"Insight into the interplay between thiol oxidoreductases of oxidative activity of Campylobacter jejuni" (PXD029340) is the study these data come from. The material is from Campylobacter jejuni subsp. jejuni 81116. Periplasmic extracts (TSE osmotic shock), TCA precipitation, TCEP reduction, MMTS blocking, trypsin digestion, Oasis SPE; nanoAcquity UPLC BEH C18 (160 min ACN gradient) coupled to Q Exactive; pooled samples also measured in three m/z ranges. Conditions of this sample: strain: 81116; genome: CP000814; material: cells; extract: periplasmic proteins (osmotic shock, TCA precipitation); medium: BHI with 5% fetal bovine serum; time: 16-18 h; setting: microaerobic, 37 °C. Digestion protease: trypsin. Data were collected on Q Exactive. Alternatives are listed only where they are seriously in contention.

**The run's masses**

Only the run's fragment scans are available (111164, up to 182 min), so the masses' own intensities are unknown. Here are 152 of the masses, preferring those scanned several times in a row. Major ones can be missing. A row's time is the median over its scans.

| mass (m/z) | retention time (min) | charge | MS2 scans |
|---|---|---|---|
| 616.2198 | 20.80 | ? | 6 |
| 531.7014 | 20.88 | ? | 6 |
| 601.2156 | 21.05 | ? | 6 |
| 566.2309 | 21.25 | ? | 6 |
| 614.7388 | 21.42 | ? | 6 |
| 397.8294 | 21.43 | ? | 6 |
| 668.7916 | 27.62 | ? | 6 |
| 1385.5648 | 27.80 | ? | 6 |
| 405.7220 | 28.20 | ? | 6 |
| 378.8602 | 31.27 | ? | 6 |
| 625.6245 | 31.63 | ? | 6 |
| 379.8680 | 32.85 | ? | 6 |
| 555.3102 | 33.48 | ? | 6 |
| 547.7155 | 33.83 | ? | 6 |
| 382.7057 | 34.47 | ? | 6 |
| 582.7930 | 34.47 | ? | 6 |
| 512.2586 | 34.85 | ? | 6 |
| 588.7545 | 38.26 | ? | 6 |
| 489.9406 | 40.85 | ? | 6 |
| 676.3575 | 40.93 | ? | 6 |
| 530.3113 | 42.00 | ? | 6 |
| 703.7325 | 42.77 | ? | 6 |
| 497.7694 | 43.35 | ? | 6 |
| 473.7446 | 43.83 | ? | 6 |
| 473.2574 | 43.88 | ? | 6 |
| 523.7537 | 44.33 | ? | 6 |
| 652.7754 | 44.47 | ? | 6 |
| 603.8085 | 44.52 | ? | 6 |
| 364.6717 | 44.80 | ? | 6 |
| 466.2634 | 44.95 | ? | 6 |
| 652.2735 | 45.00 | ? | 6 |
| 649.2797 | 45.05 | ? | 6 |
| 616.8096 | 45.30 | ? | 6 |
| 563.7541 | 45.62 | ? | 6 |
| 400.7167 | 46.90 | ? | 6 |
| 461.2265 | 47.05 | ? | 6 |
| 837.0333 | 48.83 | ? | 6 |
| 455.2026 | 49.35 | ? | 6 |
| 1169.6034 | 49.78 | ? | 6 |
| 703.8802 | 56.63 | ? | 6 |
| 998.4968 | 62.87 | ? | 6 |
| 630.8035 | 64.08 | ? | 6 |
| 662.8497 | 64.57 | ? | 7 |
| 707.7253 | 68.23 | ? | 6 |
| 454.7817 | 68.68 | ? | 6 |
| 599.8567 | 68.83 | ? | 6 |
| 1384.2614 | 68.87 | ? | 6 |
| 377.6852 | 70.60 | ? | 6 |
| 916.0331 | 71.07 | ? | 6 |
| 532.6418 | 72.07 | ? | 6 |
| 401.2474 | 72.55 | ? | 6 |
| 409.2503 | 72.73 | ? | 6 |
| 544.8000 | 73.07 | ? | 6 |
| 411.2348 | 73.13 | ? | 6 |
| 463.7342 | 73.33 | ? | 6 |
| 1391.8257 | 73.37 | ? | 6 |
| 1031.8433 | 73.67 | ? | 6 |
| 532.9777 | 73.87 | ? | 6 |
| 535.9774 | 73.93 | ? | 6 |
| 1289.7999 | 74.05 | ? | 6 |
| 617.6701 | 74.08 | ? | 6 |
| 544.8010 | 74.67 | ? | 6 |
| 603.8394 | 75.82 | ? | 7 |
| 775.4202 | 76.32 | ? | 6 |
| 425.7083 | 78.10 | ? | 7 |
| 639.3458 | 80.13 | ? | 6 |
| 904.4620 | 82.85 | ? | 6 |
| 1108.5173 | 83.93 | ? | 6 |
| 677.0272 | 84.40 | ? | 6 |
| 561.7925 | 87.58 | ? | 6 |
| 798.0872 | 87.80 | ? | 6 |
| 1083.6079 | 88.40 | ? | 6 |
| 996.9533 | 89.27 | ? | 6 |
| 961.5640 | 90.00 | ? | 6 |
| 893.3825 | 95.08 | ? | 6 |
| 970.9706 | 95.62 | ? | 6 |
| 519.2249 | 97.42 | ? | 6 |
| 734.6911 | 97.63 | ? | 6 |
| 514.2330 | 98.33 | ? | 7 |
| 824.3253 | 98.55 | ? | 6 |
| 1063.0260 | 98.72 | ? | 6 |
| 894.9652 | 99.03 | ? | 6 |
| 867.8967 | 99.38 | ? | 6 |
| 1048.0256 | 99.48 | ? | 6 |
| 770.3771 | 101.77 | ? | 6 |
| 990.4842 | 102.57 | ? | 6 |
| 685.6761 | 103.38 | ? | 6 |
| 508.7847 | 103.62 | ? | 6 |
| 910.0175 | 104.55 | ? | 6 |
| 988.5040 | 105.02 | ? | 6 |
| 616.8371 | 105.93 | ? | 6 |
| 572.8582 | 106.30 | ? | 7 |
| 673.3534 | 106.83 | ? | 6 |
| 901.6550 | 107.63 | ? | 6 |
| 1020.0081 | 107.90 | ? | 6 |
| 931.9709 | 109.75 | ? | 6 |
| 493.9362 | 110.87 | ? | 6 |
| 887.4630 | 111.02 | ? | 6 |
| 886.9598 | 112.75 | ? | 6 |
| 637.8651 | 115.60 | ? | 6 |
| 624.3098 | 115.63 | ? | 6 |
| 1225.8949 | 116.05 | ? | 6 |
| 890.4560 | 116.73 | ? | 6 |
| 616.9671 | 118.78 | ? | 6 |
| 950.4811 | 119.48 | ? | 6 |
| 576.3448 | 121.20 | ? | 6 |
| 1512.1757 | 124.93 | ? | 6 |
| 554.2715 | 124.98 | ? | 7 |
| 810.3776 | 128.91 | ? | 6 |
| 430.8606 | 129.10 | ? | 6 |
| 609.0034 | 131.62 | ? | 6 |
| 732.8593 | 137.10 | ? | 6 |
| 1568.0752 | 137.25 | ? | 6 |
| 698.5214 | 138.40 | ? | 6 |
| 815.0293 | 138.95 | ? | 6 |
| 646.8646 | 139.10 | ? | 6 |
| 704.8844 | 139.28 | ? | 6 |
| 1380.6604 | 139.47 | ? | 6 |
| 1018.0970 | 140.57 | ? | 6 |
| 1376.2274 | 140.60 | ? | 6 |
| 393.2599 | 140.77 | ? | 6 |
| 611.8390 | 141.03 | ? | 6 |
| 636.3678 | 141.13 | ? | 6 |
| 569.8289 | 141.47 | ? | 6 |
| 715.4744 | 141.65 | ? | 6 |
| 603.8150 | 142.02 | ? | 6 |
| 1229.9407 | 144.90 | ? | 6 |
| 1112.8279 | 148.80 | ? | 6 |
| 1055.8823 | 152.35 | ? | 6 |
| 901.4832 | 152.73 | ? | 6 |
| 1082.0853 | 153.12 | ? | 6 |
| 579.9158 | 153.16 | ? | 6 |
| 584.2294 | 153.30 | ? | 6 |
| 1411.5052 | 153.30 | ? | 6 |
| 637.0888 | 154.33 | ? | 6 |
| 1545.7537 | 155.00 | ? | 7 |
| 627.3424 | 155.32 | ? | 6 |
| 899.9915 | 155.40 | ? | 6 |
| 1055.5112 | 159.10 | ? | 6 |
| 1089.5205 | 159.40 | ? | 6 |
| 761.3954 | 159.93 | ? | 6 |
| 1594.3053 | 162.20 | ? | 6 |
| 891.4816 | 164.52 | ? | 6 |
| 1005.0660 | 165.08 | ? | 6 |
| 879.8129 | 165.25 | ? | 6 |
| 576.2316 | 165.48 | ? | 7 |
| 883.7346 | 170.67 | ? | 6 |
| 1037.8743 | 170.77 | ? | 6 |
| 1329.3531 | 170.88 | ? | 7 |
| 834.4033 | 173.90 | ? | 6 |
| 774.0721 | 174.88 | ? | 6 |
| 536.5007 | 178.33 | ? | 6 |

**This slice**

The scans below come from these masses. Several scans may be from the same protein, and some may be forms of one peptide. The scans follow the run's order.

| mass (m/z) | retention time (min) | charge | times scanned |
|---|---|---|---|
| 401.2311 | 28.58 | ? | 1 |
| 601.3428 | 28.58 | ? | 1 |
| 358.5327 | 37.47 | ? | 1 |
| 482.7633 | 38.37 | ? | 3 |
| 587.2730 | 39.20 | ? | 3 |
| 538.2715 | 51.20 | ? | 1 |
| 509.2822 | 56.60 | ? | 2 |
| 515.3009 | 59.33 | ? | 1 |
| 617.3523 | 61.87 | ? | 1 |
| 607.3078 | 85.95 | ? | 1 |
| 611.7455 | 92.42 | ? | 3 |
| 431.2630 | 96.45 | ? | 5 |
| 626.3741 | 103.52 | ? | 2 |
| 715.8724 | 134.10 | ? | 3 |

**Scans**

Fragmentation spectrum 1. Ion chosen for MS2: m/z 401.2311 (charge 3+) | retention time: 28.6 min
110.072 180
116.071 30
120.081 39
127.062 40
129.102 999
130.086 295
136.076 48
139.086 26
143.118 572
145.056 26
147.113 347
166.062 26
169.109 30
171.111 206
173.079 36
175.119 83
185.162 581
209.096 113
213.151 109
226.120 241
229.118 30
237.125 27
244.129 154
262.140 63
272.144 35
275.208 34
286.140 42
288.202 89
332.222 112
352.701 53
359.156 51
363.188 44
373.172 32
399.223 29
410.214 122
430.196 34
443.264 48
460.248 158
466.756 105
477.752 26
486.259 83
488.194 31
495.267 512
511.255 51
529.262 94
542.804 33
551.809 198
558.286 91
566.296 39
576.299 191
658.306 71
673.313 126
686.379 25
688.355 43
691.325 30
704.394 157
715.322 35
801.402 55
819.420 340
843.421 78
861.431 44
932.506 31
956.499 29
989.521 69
Peak assignments: 147.113 (y1), 275.208 (y2), 576.299 (y5), 704.394 (y6), 352.701 (y6++), 819.420 (y7), 410.214 (y7++), 932.506 (y8), 466.756 (y8++), 989.521 (y9), 495.267 (y9++), 551.809 (y10++), 129.102 (y1-H2O), 130.086 (y1-NH3), 443.264 (y4-H2O), 558.286 (y5-H2O), 686.379 (y6-H2O), 486.259 (y9-H2O++), 542.804 (y10-H2O++), 185.162 (a2), 143.118 (internal-LG-CO), 171.111 (internal-LG), 229.118 (internal-LD), 244.129 (internal-DK), 286.140 (internal-GLD), 359.156 (internal-DKD), 373.172 (internal-KDE), 399.223 (internal-LGLD), 430.196 (internal-KDEG)
Likeliest peptide: VLGLDKDEGKK (prob. 99%)

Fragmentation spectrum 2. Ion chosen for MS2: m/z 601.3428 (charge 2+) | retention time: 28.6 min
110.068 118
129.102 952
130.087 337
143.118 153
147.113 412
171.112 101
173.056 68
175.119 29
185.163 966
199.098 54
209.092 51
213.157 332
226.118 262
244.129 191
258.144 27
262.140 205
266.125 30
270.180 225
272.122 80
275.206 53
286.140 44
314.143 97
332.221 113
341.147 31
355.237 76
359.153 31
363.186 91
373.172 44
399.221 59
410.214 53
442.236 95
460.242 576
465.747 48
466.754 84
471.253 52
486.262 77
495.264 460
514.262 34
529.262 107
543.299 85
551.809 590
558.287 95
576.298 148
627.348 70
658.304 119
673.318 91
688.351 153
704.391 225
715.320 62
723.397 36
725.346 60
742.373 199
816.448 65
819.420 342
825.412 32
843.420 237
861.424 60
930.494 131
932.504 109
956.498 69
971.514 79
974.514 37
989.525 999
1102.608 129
Same neutral mass as scan 1, at another charge and at about the same time. The peaks in common include that scan's y6, y7, y7++, y8, y8++, y9, y9++ and y10++.
Peak assignments: 147.113 (y1), 275.206 (y2), 576.298 (y5), 704.391 (y6), 819.420 (y7), 410.214 (y7++), 932.504 (y8), 466.754 (y8++), 989.525 (y9), 495.264 (y9++), 1102.608 (y10), 551.809 (y10++), 213.157 (b2), 270.180 (b3), 129.102 (y1-H2O), 130.087 (y1-NH3), 558.287 (y5-H2O), 971.514 (y9-H2O), 486.262 (y9-H2O++), 543.299 (y10-NH3++), 723.397 (b7-H2O), 185.163 (a2), 143.118 (internal-LG-CO), 171.112 (internal-LG), 244.129 (internal-DK), 286.140 (internal-GLD), 359.153 (internal-DKD), 373.172 (internal-KDE), 399.221 (internal-LGLD)
Likeliest peptide: VLGLDKDEGKK (prob. 99%)
Probably mixed in: DGVNKIDPTDK, charge 2, m/z 601.31; its peaks: 173.056 (b2), 262.140 (y2), 272.122 (b3), 363.186 (y3), 460.242 (y4), 514.262 (b5), 627.348 (b6), 688.351 (y6), 742.373 (b7), 816.448 (y7), 930.494 (y8)

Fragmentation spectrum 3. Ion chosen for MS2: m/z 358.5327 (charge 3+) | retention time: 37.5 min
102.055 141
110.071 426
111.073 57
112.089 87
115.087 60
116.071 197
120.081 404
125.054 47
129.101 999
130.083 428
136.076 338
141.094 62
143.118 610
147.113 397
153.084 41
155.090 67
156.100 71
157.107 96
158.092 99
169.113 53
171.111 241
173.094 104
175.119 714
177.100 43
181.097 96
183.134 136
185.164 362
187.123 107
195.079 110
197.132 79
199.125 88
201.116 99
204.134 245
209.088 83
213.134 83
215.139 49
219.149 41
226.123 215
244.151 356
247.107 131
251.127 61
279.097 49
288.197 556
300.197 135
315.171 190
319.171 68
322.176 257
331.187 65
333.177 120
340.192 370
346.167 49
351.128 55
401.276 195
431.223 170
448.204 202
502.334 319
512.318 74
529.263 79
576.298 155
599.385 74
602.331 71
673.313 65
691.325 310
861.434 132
Relative to scan 2, the neutral mass is about 128.09 Da lighter. Recurring here: that scan's y1. Shifted by that mass, divided by the ion's charge: scan 2's y5 to 448.204 (y4 here), y6 to 576.298 (y5 here), y7 to 691.325 (y6 here), y7++ to 346.167 (y6++ here), y9 to 861.434 (y8 here).
Peak assignments: 147.113 (y1), 204.134 (y2), 333.177 (y3), 448.204 (y4), 576.298 (y5), 691.325 (y6), 346.167 (y6++), 861.434 (y8), 431.223 (y8++), 129.101 (y1-H2O), 673.313 (y6-H2O), 185.164 (a2), 102.055 (imm E)
Likeliest peptide: VLGLDKDEGK (prob. 99%)

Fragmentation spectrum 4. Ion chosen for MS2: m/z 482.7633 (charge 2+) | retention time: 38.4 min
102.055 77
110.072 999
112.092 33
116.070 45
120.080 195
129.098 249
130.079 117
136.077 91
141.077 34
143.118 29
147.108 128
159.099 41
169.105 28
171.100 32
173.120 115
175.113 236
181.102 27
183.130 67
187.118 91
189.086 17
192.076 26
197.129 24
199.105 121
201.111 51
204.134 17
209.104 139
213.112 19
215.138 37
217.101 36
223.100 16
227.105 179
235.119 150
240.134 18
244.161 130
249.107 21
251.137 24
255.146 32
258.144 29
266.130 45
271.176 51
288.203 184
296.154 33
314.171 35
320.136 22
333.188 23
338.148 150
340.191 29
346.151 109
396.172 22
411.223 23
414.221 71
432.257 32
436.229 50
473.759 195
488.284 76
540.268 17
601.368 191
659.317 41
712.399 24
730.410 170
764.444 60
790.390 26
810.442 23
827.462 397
Peak assignments: 288.203 (y2), 488.284 (y4), 601.368 (y5), 730.410 (y6), 827.462 (y7), 235.119 (b2), 271.176 (y2-NH3), 712.399 (y6-H2O), 810.442 (y7-NH3), 346.151 (b3-H2O), 659.317 (b6-H2O), 473.759 (precursor-H2O++), 227.105 (internal-PE), 314.171 (internal-EIA), 411.223 (internal-PEIA), 540.268 (internal-PEIAE), 102.055 (imm E), 110.072 (imm H)
Likeliest peptide: HPEIAELR (prob. 99%)

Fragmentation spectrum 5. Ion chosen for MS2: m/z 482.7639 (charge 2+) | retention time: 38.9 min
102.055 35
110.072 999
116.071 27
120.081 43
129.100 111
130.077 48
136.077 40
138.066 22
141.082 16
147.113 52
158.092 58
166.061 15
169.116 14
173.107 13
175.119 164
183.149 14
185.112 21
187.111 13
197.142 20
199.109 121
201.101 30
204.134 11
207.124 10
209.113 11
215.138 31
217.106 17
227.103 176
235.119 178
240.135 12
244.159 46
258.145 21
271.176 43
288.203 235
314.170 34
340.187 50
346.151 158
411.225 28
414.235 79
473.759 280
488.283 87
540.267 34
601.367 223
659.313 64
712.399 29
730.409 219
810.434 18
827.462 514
The same precursor as scan 4. Recurring here: that scan's b2, y2, y4, y5, y6 and y7.
Peak assignments: 175.119 (y1), 288.203 (y2), 488.283 (y4), 601.367 (y5), 730.409 (y6), 827.462 (y7), 414.235 (y7++), 235.119 (b2), 158.092 (y1-NH3), 271.176 (y2-NH3), 712.399 (y6-H2O), 810.434 (y7-NH3), 217.106 (b2-H2O), 346.151 (b3-H2O), 659.313 (b6-H2O), 207.124 (a2), 473.759 (precursor-H2O++), 199.109 (internal-PE-CO), 227.103 (internal-PE), 314.170 (internal-EIA), 340.187 (internal-PEI), 411.225 (internal-PEIA), 540.267 (internal-PEIAE), 102.055 (imm E), 110.072 (imm H)
Likeliest peptide: HPEIAELR (prob. 99%)

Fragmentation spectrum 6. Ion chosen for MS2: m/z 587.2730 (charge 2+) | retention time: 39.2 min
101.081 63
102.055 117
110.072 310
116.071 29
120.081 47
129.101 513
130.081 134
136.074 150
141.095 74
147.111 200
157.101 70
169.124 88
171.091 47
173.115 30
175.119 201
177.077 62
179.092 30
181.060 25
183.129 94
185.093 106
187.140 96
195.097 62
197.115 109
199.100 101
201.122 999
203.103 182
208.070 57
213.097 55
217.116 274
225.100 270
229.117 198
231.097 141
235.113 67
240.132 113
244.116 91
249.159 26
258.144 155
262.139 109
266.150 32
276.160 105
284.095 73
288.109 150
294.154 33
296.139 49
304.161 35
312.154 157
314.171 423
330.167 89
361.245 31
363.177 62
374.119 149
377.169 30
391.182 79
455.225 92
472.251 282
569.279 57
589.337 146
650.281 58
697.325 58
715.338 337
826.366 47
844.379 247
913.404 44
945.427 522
Peak assignments: 175.119 (y1), 304.161 (y2), 472.251 (y4), 715.338 (y6), 844.379 (y7), 945.427 (y8), 229.117 (b2), 330.167 (b3), 455.225 (y4-NH3), 697.325 (y6-H2O), 826.366 (y7-H2O), 312.154 (b3-H2O), 201.122 (a2), 102.055 (imm E)
Likeliest peptide: DITEENPAER (prob. 99%)

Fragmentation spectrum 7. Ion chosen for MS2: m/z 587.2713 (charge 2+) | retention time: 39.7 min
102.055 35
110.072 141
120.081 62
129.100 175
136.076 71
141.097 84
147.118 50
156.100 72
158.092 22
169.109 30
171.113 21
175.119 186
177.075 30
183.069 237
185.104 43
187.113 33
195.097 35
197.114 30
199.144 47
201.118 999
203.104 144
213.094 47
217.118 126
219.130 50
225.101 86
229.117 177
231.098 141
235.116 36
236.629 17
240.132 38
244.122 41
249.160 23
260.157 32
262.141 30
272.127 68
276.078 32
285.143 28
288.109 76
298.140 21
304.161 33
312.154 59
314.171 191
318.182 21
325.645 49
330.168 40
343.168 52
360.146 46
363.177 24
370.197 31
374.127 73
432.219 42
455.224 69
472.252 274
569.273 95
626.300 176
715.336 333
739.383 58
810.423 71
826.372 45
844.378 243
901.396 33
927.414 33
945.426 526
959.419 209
The same precursor as scan 6. Shared peaks include scan 6's b2, b3, y1, y2, y4, y6, y7 and y8.
Peak assignments: 175.119 (y1), 304.161 (y2), 472.252 (y4), 715.336 (y6), 844.378 (y7), 945.426 (y8), 229.117 (b2), 330.168 (b3), 158.092 (y1-NH3), 455.224 (y4-NH3), 569.273 (y5-NH3), 826.372 (y7-H2O), 927.414 (y8-H2O), 312.154 (b3-H2O), 298.140 (internal-PAE), 102.055 (imm E)
Likeliest peptide: DITEENPAER (prob. 99%)

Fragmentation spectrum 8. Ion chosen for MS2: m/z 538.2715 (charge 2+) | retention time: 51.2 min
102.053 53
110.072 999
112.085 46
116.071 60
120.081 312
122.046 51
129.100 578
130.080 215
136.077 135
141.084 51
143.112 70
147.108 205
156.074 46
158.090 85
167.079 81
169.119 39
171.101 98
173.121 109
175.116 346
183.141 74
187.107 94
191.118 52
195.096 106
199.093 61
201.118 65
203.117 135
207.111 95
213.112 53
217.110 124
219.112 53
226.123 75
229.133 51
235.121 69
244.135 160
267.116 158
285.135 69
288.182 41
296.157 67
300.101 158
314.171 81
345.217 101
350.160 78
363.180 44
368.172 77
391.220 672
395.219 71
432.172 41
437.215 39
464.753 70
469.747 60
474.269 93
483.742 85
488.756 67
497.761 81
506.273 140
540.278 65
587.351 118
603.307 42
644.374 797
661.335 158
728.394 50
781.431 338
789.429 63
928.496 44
Peak assignments: 175.116 (y1), 474.269 (y4), 587.351 (y5), 644.374 (y6), 781.431 (y7), 391.220 (y7++), 928.496 (y8), 464.753 (y8++), 432.172 (b3), 158.090 (y1-NH3), 229.133 (y2-NH3), 368.172 (b3-CH4SO), 267.116 (a2), 506.273 (precursor-CH4SO++), 285.135 (internal-FH), 437.215 (internal-HGLE), 110.072 (imm H), 120.081 (imm F)
Likeliest peptide: M[+15.9949]FHGLEVAR (prob. 99%)

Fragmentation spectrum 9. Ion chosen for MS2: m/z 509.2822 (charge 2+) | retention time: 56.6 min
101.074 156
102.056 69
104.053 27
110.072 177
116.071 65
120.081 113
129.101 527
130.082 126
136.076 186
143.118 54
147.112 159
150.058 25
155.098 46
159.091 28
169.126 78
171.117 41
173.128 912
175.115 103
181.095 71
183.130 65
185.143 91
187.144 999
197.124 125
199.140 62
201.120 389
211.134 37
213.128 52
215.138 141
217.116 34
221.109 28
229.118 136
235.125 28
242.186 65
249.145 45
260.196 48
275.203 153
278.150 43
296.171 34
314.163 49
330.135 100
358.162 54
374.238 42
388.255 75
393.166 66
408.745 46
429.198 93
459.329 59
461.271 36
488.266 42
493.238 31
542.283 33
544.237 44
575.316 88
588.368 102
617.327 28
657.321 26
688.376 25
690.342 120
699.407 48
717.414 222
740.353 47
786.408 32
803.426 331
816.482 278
Peak assignments: 147.112 (y1), 260.196 (y2), 374.238 (y3), 461.271 (y4), 575.316 (y5), 690.342 (y6), 803.426 (y7), 215.138 (b2), 129.101 (y1-H2O), 242.186 (y2-H2O), 786.408 (y7-NH3), 740.353 (b7-H2O), 187.144 (a2)
Likeliest peptide: TILDNSNLK (prob. 99%)

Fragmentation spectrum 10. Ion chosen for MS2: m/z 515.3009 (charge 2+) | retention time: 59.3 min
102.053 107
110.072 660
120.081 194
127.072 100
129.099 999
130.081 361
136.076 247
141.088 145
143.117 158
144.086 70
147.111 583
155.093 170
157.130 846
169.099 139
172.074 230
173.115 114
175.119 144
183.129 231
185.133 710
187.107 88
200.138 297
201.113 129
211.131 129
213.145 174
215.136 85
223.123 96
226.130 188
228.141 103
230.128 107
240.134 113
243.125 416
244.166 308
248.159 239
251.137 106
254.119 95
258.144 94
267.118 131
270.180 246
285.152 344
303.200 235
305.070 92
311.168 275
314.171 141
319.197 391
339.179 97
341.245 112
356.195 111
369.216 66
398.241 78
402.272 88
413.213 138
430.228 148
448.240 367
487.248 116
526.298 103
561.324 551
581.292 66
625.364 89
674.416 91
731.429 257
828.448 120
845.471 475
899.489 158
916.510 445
Peak assignments: 147.111 (y1), 248.159 (y2), 319.197 (y3), 448.240 (y4), 561.324 (y5), 731.429 (y7), 845.471 (y8), 916.510 (y9), 356.195 (b4), 430.228 (y4-H2O), 828.448 (y8-NH3), 899.489 (y9-NH3), 314.171 (internal-LEA), 398.241 (internal-NGIL)
Likeliest peptide: IANGILEATK (prob. 99%)

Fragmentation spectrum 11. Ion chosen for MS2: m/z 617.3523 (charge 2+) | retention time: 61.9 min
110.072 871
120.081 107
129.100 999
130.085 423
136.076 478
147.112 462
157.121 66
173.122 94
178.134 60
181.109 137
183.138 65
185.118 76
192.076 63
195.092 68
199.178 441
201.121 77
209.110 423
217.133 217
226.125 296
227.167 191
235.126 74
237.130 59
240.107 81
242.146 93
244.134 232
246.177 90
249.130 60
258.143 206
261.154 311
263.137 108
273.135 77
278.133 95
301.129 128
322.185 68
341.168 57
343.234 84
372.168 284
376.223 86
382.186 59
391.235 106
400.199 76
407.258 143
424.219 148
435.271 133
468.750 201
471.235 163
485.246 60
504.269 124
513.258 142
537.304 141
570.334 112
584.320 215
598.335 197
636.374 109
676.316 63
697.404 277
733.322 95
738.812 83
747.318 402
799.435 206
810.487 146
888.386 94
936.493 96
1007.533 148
Peak assignments: 147.112 (y1), 261.154 (y2), 424.219 (y3), 537.304 (y4), 636.374 (y5), 799.435 (y6), 936.493 (y7), 468.750 (y7++), 1007.533 (y8), 504.269 (y8++), 435.271 (b4), 598.335 (b5), 697.404 (b6), 810.487 (b7), 130.085 (y1-NH3), 199.178 (a2), 263.137 (internal-YV), 273.135 (internal-HY-CO), 301.129 (internal-HY), 322.185 (internal-IAH), 372.168 (internal-AHY), 376.223 (internal-YVL), 400.199 (internal-HYV), 471.235 (internal-AHYV), 110.072 (imm H), 136.076 (imm Y)
Likeliest peptide: LIAHYVLYNK (prob. 99%)

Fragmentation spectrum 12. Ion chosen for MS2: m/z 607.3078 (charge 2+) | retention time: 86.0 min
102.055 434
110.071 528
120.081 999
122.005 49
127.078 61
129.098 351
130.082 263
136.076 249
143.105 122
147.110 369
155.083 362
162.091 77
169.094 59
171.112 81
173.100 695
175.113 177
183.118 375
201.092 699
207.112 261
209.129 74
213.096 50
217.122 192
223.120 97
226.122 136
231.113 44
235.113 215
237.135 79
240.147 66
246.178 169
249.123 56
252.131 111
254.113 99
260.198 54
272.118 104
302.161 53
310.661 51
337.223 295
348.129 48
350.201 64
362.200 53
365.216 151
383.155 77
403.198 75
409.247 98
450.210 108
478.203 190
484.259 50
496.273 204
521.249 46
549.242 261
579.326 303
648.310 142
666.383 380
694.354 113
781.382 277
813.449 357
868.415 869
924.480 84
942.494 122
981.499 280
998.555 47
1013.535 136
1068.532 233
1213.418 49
Peak assignments: 147.110 (y1), 246.178 (y2), 409.247 (y3), 496.273 (y4), 666.383 (y6), 813.449 (y7), 942.494 (y8), 1013.535 (y9), 924.480 (y8-H2O), 254.113 (b3-H2O), 383.155 (b4-H2O), 102.055 (a1), 120.081 (imm F), 136.076 (imm Y)
Likeliest peptide: EAAEFGLSYVK (prob. 99%)

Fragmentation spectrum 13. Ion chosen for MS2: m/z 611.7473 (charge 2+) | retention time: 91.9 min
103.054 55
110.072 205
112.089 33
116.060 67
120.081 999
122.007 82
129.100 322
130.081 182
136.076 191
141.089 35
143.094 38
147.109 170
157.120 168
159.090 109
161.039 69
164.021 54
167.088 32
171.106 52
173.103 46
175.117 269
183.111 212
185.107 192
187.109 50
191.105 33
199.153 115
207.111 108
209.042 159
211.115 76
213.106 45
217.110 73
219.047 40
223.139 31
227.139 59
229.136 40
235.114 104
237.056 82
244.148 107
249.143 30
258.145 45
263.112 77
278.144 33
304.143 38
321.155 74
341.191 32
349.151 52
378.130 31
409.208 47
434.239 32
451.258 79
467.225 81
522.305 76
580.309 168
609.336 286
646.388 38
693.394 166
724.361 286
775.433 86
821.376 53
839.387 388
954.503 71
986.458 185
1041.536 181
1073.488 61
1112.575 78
Peak assignments: 175.117 (y1), 451.258 (y3), 522.305 (y4), 609.336 (y5), 724.361 (y6), 839.387 (y7), 986.458 (y8), 1073.488 (y9), 321.155 (y2-NH3), 434.239 (y3-NH3), 821.376 (y7-H2O), 122.007 (a1), 209.042 (a2), 378.130 (internal-FDD), 120.081 (imm F), 136.076 (imm Y)
Likeliest peptide: C[+45.9877]SFDDSALYR (prob. 99%)

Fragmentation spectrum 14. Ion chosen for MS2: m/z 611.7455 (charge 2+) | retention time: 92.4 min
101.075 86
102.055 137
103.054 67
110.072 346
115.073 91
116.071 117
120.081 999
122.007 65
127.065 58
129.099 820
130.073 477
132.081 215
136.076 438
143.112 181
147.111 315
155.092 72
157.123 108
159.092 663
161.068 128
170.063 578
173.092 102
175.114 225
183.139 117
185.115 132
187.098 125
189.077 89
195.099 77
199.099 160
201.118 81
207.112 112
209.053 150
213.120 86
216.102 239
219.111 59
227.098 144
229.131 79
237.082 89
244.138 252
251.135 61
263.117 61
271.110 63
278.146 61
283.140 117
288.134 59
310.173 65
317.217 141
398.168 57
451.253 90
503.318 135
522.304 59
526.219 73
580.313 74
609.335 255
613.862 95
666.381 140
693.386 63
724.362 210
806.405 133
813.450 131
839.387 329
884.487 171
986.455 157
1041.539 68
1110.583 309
Same precursor as scan 13. Shared peaks include scan 13's y4, y5, y6, y7 and y8.
Peak assignments: 522.304 (y4), 609.335 (y5), 724.362 (y6), 839.387 (y7), 986.455 (y8), 122.007 (a1), 120.081 (imm F), 136.076 (imm Y)
Likeliest peptide: C[+45.9877]SFDDSALYR (prob. 99%)

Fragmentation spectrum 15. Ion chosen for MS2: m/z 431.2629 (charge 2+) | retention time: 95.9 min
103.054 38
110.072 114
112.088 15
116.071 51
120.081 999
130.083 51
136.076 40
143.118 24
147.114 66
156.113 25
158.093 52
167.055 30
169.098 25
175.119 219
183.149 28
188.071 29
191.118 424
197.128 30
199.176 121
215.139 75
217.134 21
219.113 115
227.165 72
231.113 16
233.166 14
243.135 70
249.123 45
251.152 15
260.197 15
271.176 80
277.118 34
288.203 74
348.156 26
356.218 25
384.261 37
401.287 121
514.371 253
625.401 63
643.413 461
Peak assignments: 175.119 (y1), 288.203 (y2), 401.287 (y3), 514.371 (y4), 643.413 (y5), 219.113 (b2), 348.156 (b3), 158.093 (y1-NH3), 271.176 (y2-NH3), 384.261 (y3-NH3), 625.401 (y5-H2O), 191.118 (a2), 215.139 (internal-EI-CO), 243.135 (internal-EI), 249.123 (internal-FE-CO), 277.118 (internal-FE), 356.218 (internal-EII), 112.088 (imm R-NH3), 120.081 (imm F)
Likeliest peptide: AFEIILR (prob. 99%)

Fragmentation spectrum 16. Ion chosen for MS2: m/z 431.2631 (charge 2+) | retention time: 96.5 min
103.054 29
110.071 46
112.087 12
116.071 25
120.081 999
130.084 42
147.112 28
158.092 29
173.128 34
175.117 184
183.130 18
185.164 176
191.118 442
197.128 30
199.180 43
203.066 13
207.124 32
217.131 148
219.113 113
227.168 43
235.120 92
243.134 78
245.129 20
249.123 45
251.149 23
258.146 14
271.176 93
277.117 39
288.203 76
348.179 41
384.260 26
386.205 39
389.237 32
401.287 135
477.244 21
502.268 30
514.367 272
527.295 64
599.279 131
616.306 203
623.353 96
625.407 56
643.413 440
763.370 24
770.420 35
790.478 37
Same precursor as scan 15. Recurring here: that scan's b2, y1, y2, y3, y4 and y5.
Peak assignments: 175.117 (y1), 288.203 (y2), 401.287 (y3), 514.367 (y4), 643.413 (y5), 790.478 (y6), 219.113 (b2), 158.092 (y1-NH3), 271.176 (y2-NH3), 384.260 (y3-NH3), 625.407 (y5-H2O), 191.118 (a2), 243.134 (internal-EI), 249.123 (internal-FE-CO), 277.117 (internal-FE), 112.087 (imm R-NH3), 120.081 (imm F)
Likeliest peptide: AFEIILR (prob. 99%)

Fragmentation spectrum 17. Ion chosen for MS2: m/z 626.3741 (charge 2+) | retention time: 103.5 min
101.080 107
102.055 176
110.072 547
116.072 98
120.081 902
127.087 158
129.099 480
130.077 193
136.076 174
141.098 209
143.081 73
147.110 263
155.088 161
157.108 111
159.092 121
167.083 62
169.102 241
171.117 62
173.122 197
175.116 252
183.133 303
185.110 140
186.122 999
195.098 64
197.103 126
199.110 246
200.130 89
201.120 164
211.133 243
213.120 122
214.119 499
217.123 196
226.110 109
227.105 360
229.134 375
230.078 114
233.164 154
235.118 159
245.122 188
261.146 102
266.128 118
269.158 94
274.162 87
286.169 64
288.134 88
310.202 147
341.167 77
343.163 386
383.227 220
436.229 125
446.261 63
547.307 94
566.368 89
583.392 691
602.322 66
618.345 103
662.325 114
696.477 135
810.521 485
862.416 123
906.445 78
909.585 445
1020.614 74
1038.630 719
Peak assignments: 583.392 (y5), 696.477 (y6), 810.521 (y7), 909.585 (y8), 1038.630 (y9), 214.119 (b2), 343.163 (b3), 157.108 (y1-H2O), 566.368 (y5-NH3), 1020.614 (y9-H2O), 186.122 (a2), 102.055 (imm E)
Likeliest peptide: NVEVNIPIVVR (prob. 99%)

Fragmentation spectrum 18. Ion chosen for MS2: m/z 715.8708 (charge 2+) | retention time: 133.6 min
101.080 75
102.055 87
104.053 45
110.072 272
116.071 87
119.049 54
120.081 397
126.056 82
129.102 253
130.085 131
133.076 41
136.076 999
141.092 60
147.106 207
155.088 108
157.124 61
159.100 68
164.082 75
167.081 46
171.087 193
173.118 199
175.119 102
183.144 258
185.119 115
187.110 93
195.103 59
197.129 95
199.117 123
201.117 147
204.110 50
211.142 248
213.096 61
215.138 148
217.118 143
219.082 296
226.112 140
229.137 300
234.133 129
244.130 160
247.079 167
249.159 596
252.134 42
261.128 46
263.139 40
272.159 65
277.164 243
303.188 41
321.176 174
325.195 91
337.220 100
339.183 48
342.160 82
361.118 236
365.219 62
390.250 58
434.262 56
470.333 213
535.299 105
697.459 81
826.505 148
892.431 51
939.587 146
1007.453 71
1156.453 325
Peak assignments: 470.333 (y4), 697.459 (y6), 826.505 (y7), 939.587 (y8), 361.118 (b3), 129.102 (y1-H2O), 130.085 (y1-NH3), 219.082 (a2), 102.055 (imm E), 104.053 (imm M)
Likeliest peptide: DMNMLEINPLIK (prob. 99%)

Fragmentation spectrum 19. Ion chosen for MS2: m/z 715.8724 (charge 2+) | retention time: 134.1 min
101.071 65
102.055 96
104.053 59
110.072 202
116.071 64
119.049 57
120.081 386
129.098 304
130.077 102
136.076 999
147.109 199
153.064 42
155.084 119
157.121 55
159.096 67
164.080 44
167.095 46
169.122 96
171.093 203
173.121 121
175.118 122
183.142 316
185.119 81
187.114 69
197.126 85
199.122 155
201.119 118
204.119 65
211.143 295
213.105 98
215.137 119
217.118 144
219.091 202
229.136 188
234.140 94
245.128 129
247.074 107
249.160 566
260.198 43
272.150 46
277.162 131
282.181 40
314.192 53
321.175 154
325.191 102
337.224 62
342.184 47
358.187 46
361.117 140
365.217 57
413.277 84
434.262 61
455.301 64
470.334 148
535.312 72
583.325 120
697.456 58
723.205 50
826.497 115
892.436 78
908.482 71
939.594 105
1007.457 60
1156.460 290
Same precursor as scan 18. The peaks in common include that scan's b3, y4, y6, y7 and y8.
Peak assignments: 260.198 (y2), 470.334 (y4), 697.456 (y6), 826.497 (y7), 939.594 (y8), 247.074 (b2), 361.117 (b3), 102.055 (imm E), 104.053 (imm M)
Likeliest peptide: DMNMLEINPLIK (prob. 90%)

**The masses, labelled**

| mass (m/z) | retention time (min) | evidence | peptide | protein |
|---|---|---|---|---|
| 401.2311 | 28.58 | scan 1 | VLGLDKDEGKK | sucC |
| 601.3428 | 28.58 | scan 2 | VLGLDKDEGKK | sucC |
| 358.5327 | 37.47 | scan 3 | VLGLDKDEGK | sucC |
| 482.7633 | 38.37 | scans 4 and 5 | HPEIAELR | sucC |
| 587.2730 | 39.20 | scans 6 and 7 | DITEENPAER | sucC |
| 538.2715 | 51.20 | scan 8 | M[+15.9949]FHGLEVAR | sucC |
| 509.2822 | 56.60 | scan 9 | TILDNSNLK | sucC |
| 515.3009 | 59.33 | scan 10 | IANGILEATK | sucC |
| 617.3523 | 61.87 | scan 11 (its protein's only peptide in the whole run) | LIAHYVLYNK | dTDP-6-deoxy-L-hexose 3-O-methyltransferase (A0A431F313) (rests on one peptide) |
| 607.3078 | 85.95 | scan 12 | EAAEFGLSYVK | sucC |
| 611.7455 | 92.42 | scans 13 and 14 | C[+45.9877]SFDDSALYR | sucC |
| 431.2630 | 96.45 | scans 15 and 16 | AFEIILR | sucC |
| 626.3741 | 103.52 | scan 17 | NVEVNIPIVVR | sucC |
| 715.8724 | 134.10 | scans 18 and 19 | DMNMLEINPLIK | sucC |

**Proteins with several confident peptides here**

- Scans 1, 2, 3, 4, 5, 6, 7, 8, 9, 10, 12, 13, 14, 15, 16, 17, 18 and 19: 12 peptides of Succinate--CoA ligase [ADP-forming] subunit beta (sucC, A8FKV6). These scans cover residues 157-176, 192-203, 216-254, 301-307, 328-348 and 359-367 of its 387 residues.